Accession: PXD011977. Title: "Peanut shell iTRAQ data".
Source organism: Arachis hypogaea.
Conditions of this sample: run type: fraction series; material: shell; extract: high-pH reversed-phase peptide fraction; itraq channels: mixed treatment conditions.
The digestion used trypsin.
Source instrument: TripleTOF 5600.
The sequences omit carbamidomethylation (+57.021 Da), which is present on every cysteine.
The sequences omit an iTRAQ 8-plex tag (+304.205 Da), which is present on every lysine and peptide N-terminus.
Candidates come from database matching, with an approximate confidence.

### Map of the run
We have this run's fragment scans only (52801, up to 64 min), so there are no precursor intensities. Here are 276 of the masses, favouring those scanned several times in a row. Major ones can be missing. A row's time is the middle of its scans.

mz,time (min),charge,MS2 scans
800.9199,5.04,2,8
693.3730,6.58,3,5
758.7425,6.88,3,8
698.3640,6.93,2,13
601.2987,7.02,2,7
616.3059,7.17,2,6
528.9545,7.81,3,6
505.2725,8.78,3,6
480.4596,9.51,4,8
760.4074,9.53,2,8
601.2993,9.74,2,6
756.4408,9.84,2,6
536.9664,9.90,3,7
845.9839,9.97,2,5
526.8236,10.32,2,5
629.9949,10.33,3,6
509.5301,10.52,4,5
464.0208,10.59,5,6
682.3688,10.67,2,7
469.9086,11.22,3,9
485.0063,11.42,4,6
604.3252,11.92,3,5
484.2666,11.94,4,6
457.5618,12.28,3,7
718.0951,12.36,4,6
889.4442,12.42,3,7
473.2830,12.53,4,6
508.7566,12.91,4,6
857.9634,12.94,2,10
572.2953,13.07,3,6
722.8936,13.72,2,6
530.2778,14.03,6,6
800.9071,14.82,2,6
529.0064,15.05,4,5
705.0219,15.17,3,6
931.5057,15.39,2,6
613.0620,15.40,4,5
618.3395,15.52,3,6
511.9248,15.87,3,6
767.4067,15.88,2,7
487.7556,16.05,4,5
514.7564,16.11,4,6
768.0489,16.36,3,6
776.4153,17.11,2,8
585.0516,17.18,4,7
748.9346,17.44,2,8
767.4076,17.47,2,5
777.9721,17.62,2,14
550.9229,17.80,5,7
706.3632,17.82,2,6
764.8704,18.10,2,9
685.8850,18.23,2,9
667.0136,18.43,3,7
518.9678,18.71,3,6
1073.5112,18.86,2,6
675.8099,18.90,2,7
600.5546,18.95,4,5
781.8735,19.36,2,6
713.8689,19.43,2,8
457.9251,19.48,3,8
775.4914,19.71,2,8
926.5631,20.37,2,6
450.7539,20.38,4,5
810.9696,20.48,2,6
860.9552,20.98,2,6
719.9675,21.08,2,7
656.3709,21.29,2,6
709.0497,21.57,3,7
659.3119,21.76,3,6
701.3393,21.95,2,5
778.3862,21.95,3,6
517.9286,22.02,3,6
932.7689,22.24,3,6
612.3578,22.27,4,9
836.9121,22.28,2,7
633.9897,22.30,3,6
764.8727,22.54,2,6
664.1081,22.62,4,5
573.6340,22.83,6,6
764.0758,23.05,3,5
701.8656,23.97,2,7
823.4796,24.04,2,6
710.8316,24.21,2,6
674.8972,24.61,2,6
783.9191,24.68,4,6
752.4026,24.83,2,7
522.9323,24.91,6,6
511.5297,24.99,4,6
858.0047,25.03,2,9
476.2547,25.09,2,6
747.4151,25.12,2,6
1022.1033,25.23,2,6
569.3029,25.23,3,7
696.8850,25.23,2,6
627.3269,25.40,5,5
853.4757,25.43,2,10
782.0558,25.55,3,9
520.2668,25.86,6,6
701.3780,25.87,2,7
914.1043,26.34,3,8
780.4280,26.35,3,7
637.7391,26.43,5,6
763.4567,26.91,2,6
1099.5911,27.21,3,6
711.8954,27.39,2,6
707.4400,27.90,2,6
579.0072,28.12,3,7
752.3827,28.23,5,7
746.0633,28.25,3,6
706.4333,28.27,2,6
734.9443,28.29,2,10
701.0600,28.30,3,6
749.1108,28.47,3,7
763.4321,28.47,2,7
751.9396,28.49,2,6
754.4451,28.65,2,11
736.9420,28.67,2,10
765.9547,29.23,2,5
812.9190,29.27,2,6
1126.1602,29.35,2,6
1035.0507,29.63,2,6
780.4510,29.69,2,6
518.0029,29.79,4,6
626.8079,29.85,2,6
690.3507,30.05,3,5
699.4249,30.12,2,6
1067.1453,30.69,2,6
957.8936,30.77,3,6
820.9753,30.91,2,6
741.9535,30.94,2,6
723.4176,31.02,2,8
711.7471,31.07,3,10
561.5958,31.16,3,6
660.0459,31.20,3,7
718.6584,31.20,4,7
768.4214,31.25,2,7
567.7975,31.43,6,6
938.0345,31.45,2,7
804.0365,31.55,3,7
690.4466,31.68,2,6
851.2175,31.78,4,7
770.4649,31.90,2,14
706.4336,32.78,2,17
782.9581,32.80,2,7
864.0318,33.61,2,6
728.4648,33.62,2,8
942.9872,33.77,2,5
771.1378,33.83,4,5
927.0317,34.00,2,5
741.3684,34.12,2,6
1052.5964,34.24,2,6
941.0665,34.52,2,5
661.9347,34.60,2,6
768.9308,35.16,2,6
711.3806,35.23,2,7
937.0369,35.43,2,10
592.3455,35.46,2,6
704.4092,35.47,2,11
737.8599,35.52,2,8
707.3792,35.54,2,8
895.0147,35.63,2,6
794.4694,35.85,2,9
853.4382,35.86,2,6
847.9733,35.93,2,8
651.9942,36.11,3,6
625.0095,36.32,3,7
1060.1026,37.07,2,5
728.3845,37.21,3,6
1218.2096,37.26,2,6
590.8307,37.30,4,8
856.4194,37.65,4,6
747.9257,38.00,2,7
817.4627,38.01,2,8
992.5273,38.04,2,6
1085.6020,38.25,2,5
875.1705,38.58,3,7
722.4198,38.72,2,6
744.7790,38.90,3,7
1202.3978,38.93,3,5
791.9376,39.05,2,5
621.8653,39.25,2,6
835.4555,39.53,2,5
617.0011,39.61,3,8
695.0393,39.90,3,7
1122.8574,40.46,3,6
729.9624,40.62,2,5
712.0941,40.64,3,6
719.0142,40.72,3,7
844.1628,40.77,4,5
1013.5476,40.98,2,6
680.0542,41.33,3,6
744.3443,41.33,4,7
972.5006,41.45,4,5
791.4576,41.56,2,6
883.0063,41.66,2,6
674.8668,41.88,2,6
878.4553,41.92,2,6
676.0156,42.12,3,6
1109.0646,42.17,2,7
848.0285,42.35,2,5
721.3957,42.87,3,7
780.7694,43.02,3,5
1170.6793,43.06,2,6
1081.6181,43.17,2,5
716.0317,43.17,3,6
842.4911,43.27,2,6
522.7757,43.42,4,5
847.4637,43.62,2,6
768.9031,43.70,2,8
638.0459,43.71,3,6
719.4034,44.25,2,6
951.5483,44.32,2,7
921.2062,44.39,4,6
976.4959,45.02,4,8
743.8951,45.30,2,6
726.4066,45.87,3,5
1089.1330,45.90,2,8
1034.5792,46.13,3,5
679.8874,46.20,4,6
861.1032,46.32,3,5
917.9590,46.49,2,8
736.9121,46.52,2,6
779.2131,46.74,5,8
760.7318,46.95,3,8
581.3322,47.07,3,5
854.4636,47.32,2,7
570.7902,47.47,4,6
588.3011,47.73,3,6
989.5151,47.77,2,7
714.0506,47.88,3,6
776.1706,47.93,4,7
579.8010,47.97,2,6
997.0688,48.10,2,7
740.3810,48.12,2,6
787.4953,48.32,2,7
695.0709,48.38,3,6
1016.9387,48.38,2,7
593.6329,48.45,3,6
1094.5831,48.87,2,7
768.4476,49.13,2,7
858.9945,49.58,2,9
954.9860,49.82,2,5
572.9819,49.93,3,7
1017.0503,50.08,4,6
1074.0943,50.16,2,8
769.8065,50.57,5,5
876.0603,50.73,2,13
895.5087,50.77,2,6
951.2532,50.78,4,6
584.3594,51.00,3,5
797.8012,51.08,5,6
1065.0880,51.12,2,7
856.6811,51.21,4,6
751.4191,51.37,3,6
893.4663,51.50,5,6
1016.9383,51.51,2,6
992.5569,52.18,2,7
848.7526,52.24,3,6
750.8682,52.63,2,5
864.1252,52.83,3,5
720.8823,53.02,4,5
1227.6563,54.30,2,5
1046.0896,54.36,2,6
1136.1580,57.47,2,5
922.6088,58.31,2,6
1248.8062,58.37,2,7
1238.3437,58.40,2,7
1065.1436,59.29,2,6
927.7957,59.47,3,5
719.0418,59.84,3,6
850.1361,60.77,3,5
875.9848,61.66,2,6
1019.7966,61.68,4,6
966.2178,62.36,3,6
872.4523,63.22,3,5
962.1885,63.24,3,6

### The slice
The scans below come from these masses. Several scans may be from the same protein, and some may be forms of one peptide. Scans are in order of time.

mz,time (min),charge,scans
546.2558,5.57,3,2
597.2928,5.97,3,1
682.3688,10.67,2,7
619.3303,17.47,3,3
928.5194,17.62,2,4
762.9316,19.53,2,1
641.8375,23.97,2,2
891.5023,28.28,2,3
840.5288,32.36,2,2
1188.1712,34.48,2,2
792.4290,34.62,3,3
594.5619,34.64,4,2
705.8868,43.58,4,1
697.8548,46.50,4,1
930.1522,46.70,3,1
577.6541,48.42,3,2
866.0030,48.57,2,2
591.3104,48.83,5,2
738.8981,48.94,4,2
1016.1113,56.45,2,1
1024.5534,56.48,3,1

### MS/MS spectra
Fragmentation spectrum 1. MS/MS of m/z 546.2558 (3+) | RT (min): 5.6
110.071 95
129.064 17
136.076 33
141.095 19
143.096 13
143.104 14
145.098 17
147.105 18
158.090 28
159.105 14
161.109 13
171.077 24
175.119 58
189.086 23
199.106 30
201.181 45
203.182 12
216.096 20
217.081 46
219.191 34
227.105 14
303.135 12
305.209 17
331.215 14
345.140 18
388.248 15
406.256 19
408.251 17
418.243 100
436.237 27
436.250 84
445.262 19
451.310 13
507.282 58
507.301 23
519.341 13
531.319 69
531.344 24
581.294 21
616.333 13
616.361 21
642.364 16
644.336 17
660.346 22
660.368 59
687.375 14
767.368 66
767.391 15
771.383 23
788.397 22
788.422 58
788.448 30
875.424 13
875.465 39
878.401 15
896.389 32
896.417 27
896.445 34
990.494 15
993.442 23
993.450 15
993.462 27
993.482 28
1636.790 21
Matched peaks: nothing assigned
Sequence: none found

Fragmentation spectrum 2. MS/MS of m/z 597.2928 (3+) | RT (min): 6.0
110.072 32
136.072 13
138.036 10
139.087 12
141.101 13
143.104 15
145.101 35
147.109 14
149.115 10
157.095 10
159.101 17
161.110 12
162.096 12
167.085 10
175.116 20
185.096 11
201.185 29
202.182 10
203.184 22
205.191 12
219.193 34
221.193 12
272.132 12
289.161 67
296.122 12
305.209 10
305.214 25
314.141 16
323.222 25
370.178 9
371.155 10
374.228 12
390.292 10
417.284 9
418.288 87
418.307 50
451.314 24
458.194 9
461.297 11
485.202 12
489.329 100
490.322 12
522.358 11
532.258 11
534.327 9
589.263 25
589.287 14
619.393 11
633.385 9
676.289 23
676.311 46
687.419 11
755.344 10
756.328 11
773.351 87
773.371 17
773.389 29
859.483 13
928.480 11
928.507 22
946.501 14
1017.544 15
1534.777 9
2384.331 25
Matched peaks:
ion	m/z
y1 +R	175.116
y2 +N	289.161
y6	589.263
y7 +S	676.311
y8 +P	773.351
b1 +I	418.288
b2 +A	489.329
b4 +PT	687.419
b6 +DG	859.483
b7 +S	946.501
b8 +A	1017.544
y2-NH3	272.132
y4-NH3	458.194
y8-H2O	755.344
y8-NH3	756.328
b7-H2O	928.507
a1	390.292
internal-PTDG	371.155
whole tag	305.209
Sequence: IAPTDGSAPSGGADNR, high
Source protein: Ribonuclease (Ahy_A08g041069, A0A445C1J4)

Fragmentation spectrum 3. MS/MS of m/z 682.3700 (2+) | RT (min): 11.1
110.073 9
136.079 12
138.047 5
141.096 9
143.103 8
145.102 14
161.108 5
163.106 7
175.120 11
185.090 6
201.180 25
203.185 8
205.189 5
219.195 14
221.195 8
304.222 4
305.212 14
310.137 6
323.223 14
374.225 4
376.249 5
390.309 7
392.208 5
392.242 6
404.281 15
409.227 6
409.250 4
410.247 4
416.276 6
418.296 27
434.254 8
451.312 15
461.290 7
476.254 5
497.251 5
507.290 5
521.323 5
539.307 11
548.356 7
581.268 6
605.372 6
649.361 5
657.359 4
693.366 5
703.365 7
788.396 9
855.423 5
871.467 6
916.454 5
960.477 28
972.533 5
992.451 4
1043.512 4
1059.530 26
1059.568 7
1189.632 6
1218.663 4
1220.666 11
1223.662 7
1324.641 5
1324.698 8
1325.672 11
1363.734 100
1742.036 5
Matched peaks:
ion	m/z
y1 +R	175.120
y7	703.365
y10 +GAE	960.477
b1 +V	404.281
b10	1189.632
whole tag	305.212
Sequence: VGAEAGTLADR, low
Source protein: Acyl-[acyl-carrier-protein] hydrolase (FATA, E9JSA5), if the peptide is right

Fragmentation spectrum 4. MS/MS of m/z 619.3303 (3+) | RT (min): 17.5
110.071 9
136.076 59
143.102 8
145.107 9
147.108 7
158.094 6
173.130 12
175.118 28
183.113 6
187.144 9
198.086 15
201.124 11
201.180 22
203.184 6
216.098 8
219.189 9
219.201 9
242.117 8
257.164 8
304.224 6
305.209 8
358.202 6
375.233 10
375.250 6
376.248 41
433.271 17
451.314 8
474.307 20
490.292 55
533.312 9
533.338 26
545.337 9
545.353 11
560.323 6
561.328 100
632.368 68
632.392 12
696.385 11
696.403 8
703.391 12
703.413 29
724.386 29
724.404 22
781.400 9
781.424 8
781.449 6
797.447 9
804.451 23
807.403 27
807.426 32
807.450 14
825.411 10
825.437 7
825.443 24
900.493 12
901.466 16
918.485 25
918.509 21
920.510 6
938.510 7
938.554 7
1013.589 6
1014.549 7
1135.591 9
Matched peaks:
ion	m/z
y1 +R	175.118
y3 +TV	375.233
y4 +V	474.307
y5 +A	545.337
y6 +S	632.368
y7 +A	703.413
y8 +T	804.451
y9 +N	918.509
b1 +A	376.248
b2 +G	433.271
b3 +G	490.292
b4 +A	561.328
b5 +Y	724.386
b6 +T	825.443
b7 +L	938.510
y1-NH3	158.094
y2-NH3	257.164
y3-NH3	358.202
y9-H2O	900.493
y9-NH3	901.466
y10-NH3	1014.549
b6-H2O	807.426
b7-H2O	920.510
b9-H2O	1135.591
a6	797.447
internal-VT-CO	173.130
internal-VT-H2O	183.113
internal-NT-H2O	198.086
internal-VT	201.124
internal-NT	216.098
immonium Y	136.076
whole tag	305.209
Sequence: AGGAYTLNTASAVTVR, high
Source protein: 60S ribosomal protein L37a (Ahy_B09g095323, A0A444XEA3)

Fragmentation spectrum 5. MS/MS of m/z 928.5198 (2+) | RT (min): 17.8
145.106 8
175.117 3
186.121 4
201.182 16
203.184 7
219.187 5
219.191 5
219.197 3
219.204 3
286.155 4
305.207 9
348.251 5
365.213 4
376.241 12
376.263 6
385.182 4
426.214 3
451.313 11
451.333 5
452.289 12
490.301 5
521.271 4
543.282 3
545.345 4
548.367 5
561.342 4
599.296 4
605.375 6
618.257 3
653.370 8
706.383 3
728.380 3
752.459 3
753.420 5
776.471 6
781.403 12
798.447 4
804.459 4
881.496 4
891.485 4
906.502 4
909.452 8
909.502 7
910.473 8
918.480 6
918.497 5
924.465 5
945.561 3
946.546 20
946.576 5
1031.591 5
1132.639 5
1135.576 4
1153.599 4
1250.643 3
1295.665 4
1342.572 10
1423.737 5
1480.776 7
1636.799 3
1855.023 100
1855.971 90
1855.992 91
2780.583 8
Same neutral mass as scan 4, at another charge and at about the same time. Shared peaks include that scan's b3, y1, y5, y8 and y9.
Matched peaks:
ion	m/z
y1 +R	175.117
y5	545.345
y8 +TAS	804.459
y9 +N	918.497
y10 +L	1031.591
y11 +T	1132.639
y14 +GAY	1423.737
y15 +G	1480.776
b3 +AGG	490.301
b9	1153.599
b5-H2O	706.383
a1	348.251
Sequence: AGGAYTLNTASAVTVR, fairly high
Source protein: 60S ribosomal protein L37a (Ahy_B09g095323, A0A444XEA3)

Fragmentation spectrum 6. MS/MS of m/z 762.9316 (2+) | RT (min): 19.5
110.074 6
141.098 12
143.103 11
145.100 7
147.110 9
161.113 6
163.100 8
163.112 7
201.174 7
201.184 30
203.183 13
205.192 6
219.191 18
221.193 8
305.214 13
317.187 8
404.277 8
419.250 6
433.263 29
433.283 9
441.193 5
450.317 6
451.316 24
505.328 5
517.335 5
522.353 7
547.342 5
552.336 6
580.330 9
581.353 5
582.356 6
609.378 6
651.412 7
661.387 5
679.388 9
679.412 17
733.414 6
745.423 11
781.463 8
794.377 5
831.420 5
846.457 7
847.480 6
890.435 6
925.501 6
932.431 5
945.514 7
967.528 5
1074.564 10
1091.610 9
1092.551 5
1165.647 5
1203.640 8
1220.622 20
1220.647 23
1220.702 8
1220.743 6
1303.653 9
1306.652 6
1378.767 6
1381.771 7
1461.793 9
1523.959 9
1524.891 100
Matched peaks:
ion	m/z
y1 +K	451.316
y2 +M	582.356
y3 +Y	745.423
y4 +T	846.457
b1 +Q	433.263
b2 +F	580.330
b3 +V	679.412
b6 +TYM	1074.564
b3-H2O	661.387
b5-H2O	925.501
a2	552.336
a3	651.412
Sequence: QFVTYMK, fairly high
Source protein: Translationally-controlled tumor protein homolog (DS421_19g652280, A0A6B9VAY7)

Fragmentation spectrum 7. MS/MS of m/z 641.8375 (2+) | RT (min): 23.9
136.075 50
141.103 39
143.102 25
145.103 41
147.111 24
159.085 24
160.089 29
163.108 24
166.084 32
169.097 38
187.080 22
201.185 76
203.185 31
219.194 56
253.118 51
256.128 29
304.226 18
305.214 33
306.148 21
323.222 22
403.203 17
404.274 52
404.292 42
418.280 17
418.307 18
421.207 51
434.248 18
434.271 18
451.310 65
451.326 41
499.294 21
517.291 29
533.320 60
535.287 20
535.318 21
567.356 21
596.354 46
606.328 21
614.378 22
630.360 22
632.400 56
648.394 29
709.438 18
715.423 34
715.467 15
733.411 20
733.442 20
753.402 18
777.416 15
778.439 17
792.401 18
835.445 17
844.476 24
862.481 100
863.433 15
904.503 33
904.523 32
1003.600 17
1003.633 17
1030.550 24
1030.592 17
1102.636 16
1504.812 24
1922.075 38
Matched peaks:
ion	m/z
y1 +F	166.084
y2 +S	253.118
y4 +PA	421.207
b1 +V	404.274
b2 +E	533.320
b3 +V	632.400
b4 +T	733.442
b5 +E	862.481
b7 +PA	1030.592
y3-H2O	306.148
y4-H2O	403.203
b3-H2O	614.378
b4-H2O	715.423
b5-H2O	844.476
internal-PAS	256.128
whole tag	305.214
Sequence: VEVTEPASF, high
Source protein: Single-stranded DNA binding protein Ssb-like OB fold domain-containing protein (Ahy_A03g011090, A0A445DPJ7)

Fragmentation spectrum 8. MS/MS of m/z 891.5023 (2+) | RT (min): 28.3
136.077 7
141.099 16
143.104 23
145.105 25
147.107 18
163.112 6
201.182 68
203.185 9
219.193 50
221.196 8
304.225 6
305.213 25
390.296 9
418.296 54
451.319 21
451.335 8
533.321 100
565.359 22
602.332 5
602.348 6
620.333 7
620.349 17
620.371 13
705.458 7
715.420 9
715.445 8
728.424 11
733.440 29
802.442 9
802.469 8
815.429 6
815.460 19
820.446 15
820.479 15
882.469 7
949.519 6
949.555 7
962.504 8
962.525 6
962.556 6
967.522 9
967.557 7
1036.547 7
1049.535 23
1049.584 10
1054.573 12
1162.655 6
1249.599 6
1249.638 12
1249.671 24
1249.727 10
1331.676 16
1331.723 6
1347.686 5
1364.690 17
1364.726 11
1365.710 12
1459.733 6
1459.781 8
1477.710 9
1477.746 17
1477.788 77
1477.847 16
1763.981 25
Matched peaks:
ion	m/z
y1 +K	451.319
y2 +N	565.359
y3 +Y	728.424
y4 +S	815.460
y5 +F	962.525
y7 +LS	1162.655
y8 +S	1249.671
y9 +D	1364.690
b1 +L	418.296
b2 +D	533.321
b3 +S	620.349
b4 +L	733.440
b5 +S	820.479
b6 +F	967.557
b7 +S	1054.573
b9 +YN	1331.676
y9-NH3	1347.686
b3-H2O	602.348
b4-H2O	715.420
b5-H2O	802.469
b6-H2O	949.519
b7-H2O	1036.547
a1	390.296
immonium Y	136.077
whole tag	305.213
Sequence: LDSLSFSYNK, high
Source protein: Mannose/glucose-binding lectin (B4UWC8)

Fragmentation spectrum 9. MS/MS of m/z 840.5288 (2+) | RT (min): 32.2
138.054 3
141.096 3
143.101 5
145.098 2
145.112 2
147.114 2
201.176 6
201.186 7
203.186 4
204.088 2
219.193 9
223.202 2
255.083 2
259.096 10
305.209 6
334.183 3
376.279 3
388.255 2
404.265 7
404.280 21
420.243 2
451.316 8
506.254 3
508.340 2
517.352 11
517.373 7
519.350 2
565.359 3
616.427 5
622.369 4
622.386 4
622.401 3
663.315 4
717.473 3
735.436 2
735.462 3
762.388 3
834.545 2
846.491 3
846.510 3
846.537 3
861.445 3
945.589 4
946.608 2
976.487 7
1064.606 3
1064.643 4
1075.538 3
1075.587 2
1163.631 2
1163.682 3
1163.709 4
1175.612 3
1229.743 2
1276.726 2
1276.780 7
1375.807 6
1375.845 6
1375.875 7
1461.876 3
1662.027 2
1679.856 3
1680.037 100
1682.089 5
Matched peaks:
ion	m/z
y1 +K	451.316
y2 +G	508.340
y3 +G	565.359
y4 +G	622.386
y5 +L	735.462
y6 +V	834.545
y8 +TE	1064.643
y9 +V	1163.682
y10 +I	1276.780
b1 +V	404.280
b2 +I	517.373
b3 +V	616.427
b4 +T	717.473
b5 +E	846.537
b6 +V	945.589
b10	1229.743
a1	376.279
Sequence: VIVTEVLGGGK, high
Source protein: Ribonuclease (Ahy_A08g041069, A0A445C1J4)

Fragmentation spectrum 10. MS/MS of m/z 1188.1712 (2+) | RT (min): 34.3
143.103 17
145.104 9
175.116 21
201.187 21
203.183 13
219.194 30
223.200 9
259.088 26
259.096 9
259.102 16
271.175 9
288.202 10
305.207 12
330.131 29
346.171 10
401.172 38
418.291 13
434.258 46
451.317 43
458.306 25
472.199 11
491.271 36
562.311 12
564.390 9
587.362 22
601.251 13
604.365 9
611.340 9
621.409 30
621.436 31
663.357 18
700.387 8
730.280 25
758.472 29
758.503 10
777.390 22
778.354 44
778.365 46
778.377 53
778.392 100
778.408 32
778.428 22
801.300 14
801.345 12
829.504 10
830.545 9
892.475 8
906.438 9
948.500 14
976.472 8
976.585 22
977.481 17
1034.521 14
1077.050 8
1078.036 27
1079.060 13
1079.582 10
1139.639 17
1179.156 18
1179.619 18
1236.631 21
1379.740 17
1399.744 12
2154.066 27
Matched peaks:
ion	m/z
y1 +K	451.317
y2 +L	564.390
y3 +G	621.409
y4 +H	758.472
y5 +A	829.504
y6 +F	976.585
y7 +Y	1139.639
y9++ +FL	700.387
b1 +E	434.258
b2 +G	491.271
b3 +A	562.311
b4 +T	663.357
b5 +D	778.392
b7 +PT	976.472
b9 +FL	1236.631
b14++	906.438
precursor-H2O++	1179.156
precursor-NH3++	1179.619
internal-PTF	346.171
Sequence: EGATDPTFLYFAHGLK, high
Source protein: Translationally-controlled tumor protein homolog (DS421_19g652280, A0A6B9VAY7)

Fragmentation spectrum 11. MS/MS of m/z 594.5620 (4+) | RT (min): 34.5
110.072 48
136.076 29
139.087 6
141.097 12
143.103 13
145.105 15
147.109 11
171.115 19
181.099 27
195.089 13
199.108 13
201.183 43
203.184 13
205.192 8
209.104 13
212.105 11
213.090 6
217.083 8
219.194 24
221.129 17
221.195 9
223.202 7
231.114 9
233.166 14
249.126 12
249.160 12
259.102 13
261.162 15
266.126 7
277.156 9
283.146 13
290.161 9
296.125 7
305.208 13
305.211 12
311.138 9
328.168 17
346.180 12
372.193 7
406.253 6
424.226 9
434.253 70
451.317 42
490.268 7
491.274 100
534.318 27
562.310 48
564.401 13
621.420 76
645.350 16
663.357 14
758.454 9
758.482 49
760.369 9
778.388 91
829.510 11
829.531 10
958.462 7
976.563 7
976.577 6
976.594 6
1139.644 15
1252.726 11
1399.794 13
Same neutral mass as scan 10, at another charge and at about the same time. The peaks in common include scan 10's b5, y1, y2, y3, y4, y5, y6 and y7.
Matched peaks:
ion	m/z
y1 +K	451.317
y2 +L	564.401
y3 +G	621.420
y4 +H	758.482
y5 +A	829.510
y6 +F	976.577
y7 +Y	1139.644
y8 +L	1252.726
y9 +F	1399.794
b1 +E	434.253
b2 +G	491.274
b3 +A	562.310
b4 +T	663.357
b5 +D	778.388
b4-H2O	645.350
b5-H2O	760.369
b7-H2O	958.462
a1	406.253
a3	534.318
internal-PT	199.108
internal-AH	209.104
internal-YF	311.138
immonium H	110.072
immonium Y	136.076
whole tag	305.211
Sequence: EGATDPTFLYFAHGLK, high
Source protein: Translationally-controlled tumor protein homolog (DS421_19g652280, A0A6B9VAY7)

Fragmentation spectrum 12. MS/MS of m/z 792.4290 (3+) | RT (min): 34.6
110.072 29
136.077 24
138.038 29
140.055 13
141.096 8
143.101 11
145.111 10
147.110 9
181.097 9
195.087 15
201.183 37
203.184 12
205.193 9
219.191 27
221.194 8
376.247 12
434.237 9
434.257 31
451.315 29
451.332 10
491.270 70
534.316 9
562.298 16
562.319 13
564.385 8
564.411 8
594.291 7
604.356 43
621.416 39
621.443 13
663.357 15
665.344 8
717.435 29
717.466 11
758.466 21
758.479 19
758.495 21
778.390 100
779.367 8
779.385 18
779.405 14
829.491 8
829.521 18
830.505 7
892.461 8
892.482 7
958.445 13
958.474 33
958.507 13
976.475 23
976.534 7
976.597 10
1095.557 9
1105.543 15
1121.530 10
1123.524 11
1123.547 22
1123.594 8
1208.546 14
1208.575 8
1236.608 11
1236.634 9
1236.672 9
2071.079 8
Same neutral mass as scan 11, in a different charge state and at about the same time. Shared peaks include that scan's b4, b5, y1, y2, y3, y4, y5 and y6.
Matched peaks:
ion	m/z
y1 +K	451.315
y2 +L	564.411
y3 +G	621.416
y4 +H	758.479
y5 +A	829.521
y6 +F	976.597
b1 +E	434.257
b2 +G	491.270
b3 +A	562.319
b4 +T	663.357
b5 +D	778.390
b7 +PT	976.475
b8 +F	1123.547
b9 +L	1236.634
b7-H2O	958.474
b8-H2O	1105.543
a3	534.316
a8	1095.557
internal-HG	195.087
immonium H	110.072
immonium Y	136.077
Sequence: EGATDPTFLYFAHGLK, high
Source protein: Translationally-controlled tumor protein homolog (DS421_19g652280, A0A6B9VAY7)

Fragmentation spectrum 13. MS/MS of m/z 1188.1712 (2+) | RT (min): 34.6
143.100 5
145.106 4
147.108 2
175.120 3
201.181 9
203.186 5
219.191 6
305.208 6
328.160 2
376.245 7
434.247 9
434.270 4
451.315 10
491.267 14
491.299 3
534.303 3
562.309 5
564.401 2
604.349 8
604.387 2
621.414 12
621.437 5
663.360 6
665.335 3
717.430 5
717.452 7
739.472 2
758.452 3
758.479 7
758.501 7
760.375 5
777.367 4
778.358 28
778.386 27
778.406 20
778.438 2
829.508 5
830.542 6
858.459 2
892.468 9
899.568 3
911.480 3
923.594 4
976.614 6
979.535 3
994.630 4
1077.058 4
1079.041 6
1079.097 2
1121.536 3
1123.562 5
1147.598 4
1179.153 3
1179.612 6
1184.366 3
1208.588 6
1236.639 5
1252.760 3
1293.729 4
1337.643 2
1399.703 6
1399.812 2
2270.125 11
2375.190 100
Same precursor as scan 10 and at about the same time. The peaks in common include that scan's b4, b5, b9, y1, y2, y3, y4 and y5.
Matched peaks:
ion	m/z
y1 +K	451.315
y2 +L	564.401
y3 +G	621.414
y4 +H	758.479
y5 +A	829.508
y8 +LYF	1252.760
y9 +F	1399.812
b1 +E	434.247
b2 +G	491.267
b3 +A	562.309
b4 +T	663.360
b5 +D	778.386
b8 +PTF	1123.562
b9 +L	1236.639
b10 +Y	1399.703
y3-NH3	604.387
b5-H2O	760.375
precursor-H2O++	1179.153
precursor-NH3++	1179.612
Sequence: EGATDPTFLYFAHGLK, high
Source protein: Translationally-controlled tumor protein homolog (DS421_19g652280, A0A6B9VAY7)

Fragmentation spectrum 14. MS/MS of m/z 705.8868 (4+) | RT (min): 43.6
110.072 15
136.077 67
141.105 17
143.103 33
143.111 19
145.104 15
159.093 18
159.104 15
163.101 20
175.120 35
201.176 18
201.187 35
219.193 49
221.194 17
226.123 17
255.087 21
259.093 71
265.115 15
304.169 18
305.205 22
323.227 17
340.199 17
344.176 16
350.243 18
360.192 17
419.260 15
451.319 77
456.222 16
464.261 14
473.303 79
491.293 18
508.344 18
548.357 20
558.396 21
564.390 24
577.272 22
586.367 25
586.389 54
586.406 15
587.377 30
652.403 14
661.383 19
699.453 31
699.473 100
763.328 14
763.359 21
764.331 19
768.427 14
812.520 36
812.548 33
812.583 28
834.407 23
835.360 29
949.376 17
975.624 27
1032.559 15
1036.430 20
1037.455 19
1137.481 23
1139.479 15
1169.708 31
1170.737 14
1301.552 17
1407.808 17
Matched peaks:
ion	m/z
y1 +K	451.319
y2 +G	508.344
b6++	464.261
immonium H	110.072
Sequence: DHSVIAAALQESSVLVVSSDGK, low
Source protein: La-related protein 6A (Ahy_A10g051338, A0A445BCG4), if the peptide is right

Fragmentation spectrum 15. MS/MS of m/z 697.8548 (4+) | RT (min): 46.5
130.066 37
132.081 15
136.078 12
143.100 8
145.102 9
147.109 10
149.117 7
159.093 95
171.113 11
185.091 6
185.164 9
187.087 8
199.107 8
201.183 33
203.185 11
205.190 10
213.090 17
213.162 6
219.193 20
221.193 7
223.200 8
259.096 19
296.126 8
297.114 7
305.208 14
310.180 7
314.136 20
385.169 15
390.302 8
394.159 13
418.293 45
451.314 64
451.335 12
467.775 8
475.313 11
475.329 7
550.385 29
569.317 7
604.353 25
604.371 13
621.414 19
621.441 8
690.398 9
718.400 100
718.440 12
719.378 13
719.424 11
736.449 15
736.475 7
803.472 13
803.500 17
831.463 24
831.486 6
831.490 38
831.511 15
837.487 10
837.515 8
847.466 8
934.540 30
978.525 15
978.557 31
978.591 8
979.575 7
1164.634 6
Matched peaks:
ion	m/z
y1 +K	451.314
y2 +V	550.385
y3 +A	621.414
y4 +D	736.449
y5 +T	837.487
y6 +P	934.540
y6++	467.775
b1 +L	418.293
b2 +G	475.313
b3 +E	604.353
b4 +N	718.400
b5 +I	831.486
b6 +F	978.557
b7 +W	1164.634
y4-H2O	718.440
y4-NH3	719.424
a1	390.302
a4	690.398
internal-TP	199.107
internal-PTDA	385.169
immonium W	159.093
whole tag	305.208
Sequence: LGENIFWGSGSDWTPTDAVK, high
Source protein: SCP domain-containing protein (Ahy_B01g055104, A0A445AV76)

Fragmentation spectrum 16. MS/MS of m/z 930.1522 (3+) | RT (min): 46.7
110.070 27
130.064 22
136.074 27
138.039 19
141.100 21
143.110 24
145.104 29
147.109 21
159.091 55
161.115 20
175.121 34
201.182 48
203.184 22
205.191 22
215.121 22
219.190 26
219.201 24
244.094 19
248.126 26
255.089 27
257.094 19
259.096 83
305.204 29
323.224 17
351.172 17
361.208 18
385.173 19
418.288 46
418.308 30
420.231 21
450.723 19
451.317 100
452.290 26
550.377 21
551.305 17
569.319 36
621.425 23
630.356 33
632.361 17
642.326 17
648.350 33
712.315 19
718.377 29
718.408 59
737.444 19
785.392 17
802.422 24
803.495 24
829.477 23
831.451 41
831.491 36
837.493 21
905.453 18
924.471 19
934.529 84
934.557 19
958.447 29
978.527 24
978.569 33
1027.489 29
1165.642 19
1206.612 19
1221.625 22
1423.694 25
Same neutral mass as scan 15, at another charge and at about the same time. Shared peaks include that scan's b4, b5, b6, y1, y2, y3, y5 and y6.
Matched peaks:
ion	m/z
y1 +K	451.317
y2 +V	550.377
y3 +A	621.425
y5 +TD	837.493
y6 +P	934.557
b4	718.408
b5 +I	831.491
b6 +F	978.569
a5	803.495
precursor-NH3+++	924.471
internal-PTDA	385.173
immonium W	159.091
Sequence: LGENIFWGSGSDWTPTDAVK, fairly high
Source protein: SCP domain-containing protein (Ahy_B01g055104, A0A445AV76)

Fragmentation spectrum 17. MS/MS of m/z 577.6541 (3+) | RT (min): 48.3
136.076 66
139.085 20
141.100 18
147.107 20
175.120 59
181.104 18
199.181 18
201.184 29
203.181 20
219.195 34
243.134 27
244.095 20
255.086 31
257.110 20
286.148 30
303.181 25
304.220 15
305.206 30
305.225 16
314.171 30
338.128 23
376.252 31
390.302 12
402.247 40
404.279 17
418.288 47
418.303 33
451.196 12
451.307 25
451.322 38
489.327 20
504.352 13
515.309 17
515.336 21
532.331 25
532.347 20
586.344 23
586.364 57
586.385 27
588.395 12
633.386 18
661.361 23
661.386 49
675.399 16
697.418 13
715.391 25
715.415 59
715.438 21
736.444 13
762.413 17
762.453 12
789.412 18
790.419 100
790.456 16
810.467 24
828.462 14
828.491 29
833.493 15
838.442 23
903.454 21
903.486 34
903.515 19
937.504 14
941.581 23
Matched peaks:
ion	m/z
y1 +R	175.120
y2 +Q	303.181
y3 +V	402.247
y4 +L	515.336
y5 +A	586.364
y6 +E	715.415
y7 +L	828.491
y8 +L	941.581
b1 +I	418.303
b2 +N	532.347
b3 +E	661.386
b4 +E	790.419
b5 +L	903.515
y2-NH3	286.148
y7-H2O	810.467
b2-NH3	515.309
a1	390.302
a2	504.352
a3	633.386
internal-LEA	314.171
Sequence: INEELLEALVQR, high
Source protein: J domain-containing protein (Ahy_B06g082310, A0A444YN63)

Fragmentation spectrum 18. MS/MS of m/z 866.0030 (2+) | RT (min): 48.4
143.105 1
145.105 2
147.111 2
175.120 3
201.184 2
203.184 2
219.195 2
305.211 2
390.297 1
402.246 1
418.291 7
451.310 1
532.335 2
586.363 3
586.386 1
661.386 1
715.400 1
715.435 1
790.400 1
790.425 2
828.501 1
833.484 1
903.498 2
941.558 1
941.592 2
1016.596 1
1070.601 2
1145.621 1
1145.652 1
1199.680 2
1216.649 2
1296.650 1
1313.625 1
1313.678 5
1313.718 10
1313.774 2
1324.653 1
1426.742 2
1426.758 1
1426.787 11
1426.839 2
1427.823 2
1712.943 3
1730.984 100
Same neutral mass as scan 17, at another charge and at about the same time. The peaks in common include scan 17's b4, b5, y1, y3, y5, y6, y7 and y8.
Matched peaks:
ion	m/z
y1 +R	175.120
y3 +VQ	402.246
y5 +AL	586.363
y6 +E	715.400
y7 +L	828.501
y8 +L	941.592
y9 +E	1070.601
y10 +E	1199.680
y11 +N	1313.718
b1 +I	418.291
b2 +N	532.335
b3 +E	661.386
b4 +E	790.425
b5 +L	903.498
b6 +L	1016.596
b7 +E	1145.621
b8 +A	1216.649
a1	390.297
precursor	1730.984
whole tag	305.211
Sequence: INEELLEALVQR, high
Source protein: J domain-containing protein (Ahy_B06g082310, A0A444YN63)

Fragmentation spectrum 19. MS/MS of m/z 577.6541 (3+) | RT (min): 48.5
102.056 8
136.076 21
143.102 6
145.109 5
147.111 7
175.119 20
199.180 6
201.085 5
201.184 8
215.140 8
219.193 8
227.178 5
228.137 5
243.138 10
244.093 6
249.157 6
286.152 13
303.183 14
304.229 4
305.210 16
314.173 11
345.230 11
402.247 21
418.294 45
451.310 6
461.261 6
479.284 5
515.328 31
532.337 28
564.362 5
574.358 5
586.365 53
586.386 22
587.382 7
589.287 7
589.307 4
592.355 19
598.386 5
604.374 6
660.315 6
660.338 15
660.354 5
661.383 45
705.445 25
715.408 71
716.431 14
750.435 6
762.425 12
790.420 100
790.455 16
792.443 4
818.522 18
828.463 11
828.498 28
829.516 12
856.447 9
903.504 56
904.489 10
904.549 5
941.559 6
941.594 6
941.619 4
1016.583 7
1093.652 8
Same precursor as scan 17 and at about the same time. Recurring here: scan 17's y1, y2, y3, y4, y5, y6, y7 and y8.
Matched peaks:
ion	m/z
y1 +R	175.119
y2 +Q	303.183
y3 +V	402.247
y4 +L	515.328
y5 +A	586.365
y6 +E	715.408
y7 +L	828.498
y8 +L	941.594
b1 +I	418.294
b2 +N	532.337
b3 +E	661.383
b4 +E	790.420
b5 +L	903.504
b6 +L	1016.583
y2-NH3	286.152
a4	762.425
internal-EA	201.085
internal-NE	244.093
whole tag	305.210
Sequence: INEELLEALVQR, high
Source protein: J domain-containing protein (Ahy_B06g082310, A0A444YN63)
Likely also present: SSLLLYIDGTSPVAEDIGR (4+), giving b3 592.355, b4 705.445, b5 818.522, y8 856.447

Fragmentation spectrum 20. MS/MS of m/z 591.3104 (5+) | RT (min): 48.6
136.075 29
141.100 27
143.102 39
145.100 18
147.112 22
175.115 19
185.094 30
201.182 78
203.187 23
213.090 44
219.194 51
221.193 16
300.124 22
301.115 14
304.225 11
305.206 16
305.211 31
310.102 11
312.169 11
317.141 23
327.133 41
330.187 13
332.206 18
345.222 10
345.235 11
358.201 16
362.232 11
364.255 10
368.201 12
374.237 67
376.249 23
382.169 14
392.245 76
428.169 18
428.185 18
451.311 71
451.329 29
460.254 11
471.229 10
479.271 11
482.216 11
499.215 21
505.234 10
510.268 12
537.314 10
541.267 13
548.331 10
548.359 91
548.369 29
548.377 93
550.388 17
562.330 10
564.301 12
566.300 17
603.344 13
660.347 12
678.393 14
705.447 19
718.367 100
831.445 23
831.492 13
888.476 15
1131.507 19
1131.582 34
Matched peaks:
ion	m/z
y1 +K	451.311
y2 +P	548.369
b1 +S	392.245
b3 +PN	603.344
b4 +D	718.367
b5 +I	831.445
b6 +G	888.476
a1	364.255
internal-GADG	301.115
whole tag	305.211
Sequence: SPNDIGADGIAFFIAAPDSQIPK, fairly high
Source protein: Mannose/glucose-binding lectin (B4UWC8)

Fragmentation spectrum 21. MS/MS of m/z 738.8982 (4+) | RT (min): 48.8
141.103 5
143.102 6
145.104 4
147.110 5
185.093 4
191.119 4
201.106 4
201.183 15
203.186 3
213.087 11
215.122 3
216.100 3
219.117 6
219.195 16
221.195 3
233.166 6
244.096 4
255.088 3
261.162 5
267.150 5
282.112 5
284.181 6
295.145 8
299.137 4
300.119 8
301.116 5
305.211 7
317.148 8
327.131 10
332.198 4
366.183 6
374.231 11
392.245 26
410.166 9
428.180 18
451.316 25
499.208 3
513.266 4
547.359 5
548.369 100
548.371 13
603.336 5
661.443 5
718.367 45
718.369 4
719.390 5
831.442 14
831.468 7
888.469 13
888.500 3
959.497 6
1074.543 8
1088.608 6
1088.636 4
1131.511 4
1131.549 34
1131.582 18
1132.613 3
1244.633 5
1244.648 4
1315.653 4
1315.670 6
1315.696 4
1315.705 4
Same neutral mass as scan 20, in a different charge state and at about the same time. Recurring here: scan 20's b1, b3, b4, b5, b6, y1 and y2.
Matched peaks:
ion	m/z
y1 +K	451.316
y2 +P	548.371
y3 +I	661.443
y7	1088.636
b1 +S	392.245
b3 +PN	603.336
b4 +D	718.367
b5 +I	831.442
b6 +G	888.469
b7 +A	959.497
b8 +D	1074.543
b9 +G	1131.549
b10 +I	1244.648
b11 +A	1315.670
internal-PDS	300.119
internal-PND	327.131
internal-IAF	332.198
whole tag	305.211
Sequence: SPNDIGADGIAFFIAAPDSQIPK, high
Source protein: Mannose/glucose-binding lectin (B4UWC8)

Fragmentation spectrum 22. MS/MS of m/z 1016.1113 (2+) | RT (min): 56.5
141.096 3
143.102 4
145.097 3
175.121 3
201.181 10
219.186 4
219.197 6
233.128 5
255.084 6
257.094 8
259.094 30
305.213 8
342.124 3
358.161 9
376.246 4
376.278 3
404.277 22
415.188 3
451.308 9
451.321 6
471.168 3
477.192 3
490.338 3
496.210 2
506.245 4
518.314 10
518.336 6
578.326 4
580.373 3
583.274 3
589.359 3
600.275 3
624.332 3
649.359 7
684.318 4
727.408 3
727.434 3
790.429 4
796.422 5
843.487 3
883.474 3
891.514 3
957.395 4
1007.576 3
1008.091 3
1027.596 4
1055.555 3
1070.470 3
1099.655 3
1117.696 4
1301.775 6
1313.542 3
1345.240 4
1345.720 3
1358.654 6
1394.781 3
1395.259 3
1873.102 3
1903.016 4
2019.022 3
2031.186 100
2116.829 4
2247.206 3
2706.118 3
Matched peaks:
ion	m/z
y1 +R	175.121
y7	891.514
y11	1301.775
b1 +V	404.277
b2 +N	518.314
b5 +PDL	843.487
b7 +AL	1027.596
y9-H2O	1099.655
a1	376.278
a2	490.338
precursor-NH3++	1007.576
Sequence: VNPDLALLTINFLQR, fairly high
Source protein: Beta-adaptin-like protein (Ahy_A10g048123, A0A445B4A4)

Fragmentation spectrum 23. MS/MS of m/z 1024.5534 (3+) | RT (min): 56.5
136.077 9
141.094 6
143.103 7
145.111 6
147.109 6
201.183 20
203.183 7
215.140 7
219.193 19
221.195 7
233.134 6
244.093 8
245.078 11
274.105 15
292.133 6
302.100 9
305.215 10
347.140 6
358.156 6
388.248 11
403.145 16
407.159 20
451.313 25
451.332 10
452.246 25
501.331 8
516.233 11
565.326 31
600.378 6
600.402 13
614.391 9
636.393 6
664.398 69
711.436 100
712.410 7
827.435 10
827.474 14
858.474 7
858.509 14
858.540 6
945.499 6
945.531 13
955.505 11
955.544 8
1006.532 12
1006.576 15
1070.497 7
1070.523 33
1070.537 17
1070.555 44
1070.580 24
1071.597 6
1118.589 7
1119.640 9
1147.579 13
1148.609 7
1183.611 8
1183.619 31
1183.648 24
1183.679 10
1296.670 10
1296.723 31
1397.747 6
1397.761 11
Matched peaks:
ion	m/z
y1 +K	451.313
y2 +Y	614.391
y3 +P	711.436
y4 +F	858.509
y5 +S	945.531
y7 +SD	1147.579
b1 +M[+15.9949]	452.246
b2 +L	565.326
b3 +V	664.398
b4 +Y	827.474
b5 +Q	955.505
b6 +D	1070.555
b7 +L	1183.619
b8 +L	1296.723
b9 +T	1397.761
b2-CH4SO	501.331
b3-CH4SO	600.402
a3	636.393
internal-LT	215.140
internal-QD	244.093
internal-DE	245.078
internal-TGD	274.105
internal-TGDE	403.145
immonium Y	136.077
Sequence: M[+15.9949]LVYQDLLTGDELLSDSFPYK, high
Source protein: Translationally-controlled tumor protein homolog (DS421_19g652280, A0A6B9VAY7)

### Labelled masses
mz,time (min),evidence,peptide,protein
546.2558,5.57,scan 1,unlabelled,-
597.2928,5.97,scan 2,IAPTDGSAPSGGADNR,Ribonuclease (A0A445C1J4)
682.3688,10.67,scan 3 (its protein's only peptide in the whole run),VGAEAGTLADR (only a guess),"FATA, if the peptide is right (rests on one peptide)"
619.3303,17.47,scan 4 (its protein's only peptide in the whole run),AGGAYTLNTASAVTVR,60S ribosomal protein L37a (A0A444XEA3) (rests on one peptide)
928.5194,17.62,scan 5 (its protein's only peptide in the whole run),AGGAYTLNTASAVTVR,60S ribosomal protein L37a (A0A444XEA3) (rests on one peptide)
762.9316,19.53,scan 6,QFVTYMK,Translationally-controlled tumor protein homolog (A0A6B9VAY7)
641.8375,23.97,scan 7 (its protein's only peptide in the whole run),VEVTEPASF,Single-stranded DNA binding protein Ssb-like OB fold domain-containing protein (A0A445DPJ7) (rests on one peptide)
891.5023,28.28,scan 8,LDSLSFSYNK,Mannose/glucose-binding lectin (B4UWC8)
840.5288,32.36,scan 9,VIVTEVLGGGK,Ribonuclease (A0A445C1J4)
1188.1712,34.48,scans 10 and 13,EGATDPTFLYFAHGLK,Translationally-controlled tumor protein homolog (A0A6B9VAY7)
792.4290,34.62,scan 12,EGATDPTFLYFAHGLK,Translationally-controlled tumor protein homolog (A0A6B9VAY7)
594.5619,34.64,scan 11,EGATDPTFLYFAHGLK,Translationally-controlled tumor protein homolog (A0A6B9VAY7)
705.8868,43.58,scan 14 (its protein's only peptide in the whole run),DHSVIAAALQESSVLVVSSDGK (uncertain),"La-related protein 6A (A0A445BCG4), if the peptide is right (rests on one peptide)"
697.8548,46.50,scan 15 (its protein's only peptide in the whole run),LGENIFWGSGSDWTPTDAVK,SCP domain-containing protein (A0A445AV76) (rests on one peptide)
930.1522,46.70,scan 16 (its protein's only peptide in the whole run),LGENIFWGSGSDWTPTDAVK,SCP domain-containing protein (A0A445AV76) (rests on one peptide)
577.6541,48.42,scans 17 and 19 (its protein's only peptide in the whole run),INEELLEALVQR,J domain-containing protein (A0A444YN63) (rests on one peptide)
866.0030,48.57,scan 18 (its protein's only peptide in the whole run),INEELLEALVQR,J domain-containing protein (A0A444YN63) (rests on one peptide)
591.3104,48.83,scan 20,SPNDIGADGIAFFIAAPDSQIPK,Mannose/glucose-binding lectin (B4UWC8)
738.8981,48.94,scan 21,SPNDIGADGIAFFIAAPDSQIPK,Mannose/glucose-binding lectin (B4UWC8)
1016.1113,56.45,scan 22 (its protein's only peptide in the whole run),VNPDLALLTINFLQR,Beta-adaptin-like protein (A0A445B4A4) (rests on one peptide)
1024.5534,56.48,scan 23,M[+15.9949]LVYQDLLTGDELLSDSFPYK,Translationally-controlled tumor protein homolog (A0A6B9VAY7)

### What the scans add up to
- Scans 2 and 9: 2 peptides of Ribonuclease (Ahy_A08g041069, A0A445C1J4). These scans cover residues 462-477 and 740-750 of its 992 residues.
- Scans 6, 10, 11, 12, 13 and 23: 3 peptides of Translationally-controlled tumor protein homolog (DS421_19g652280, A0A6B9VAY7). These scans cover residues 88-108, 173-179 and 236-251 of its 255 residues.
- Scans 8, 20 and 21: 2 peptides of Mannose/glucose-binding lectin (B4UWC8). These scans cover residues 27-36 and 107-129 of its 242 residues.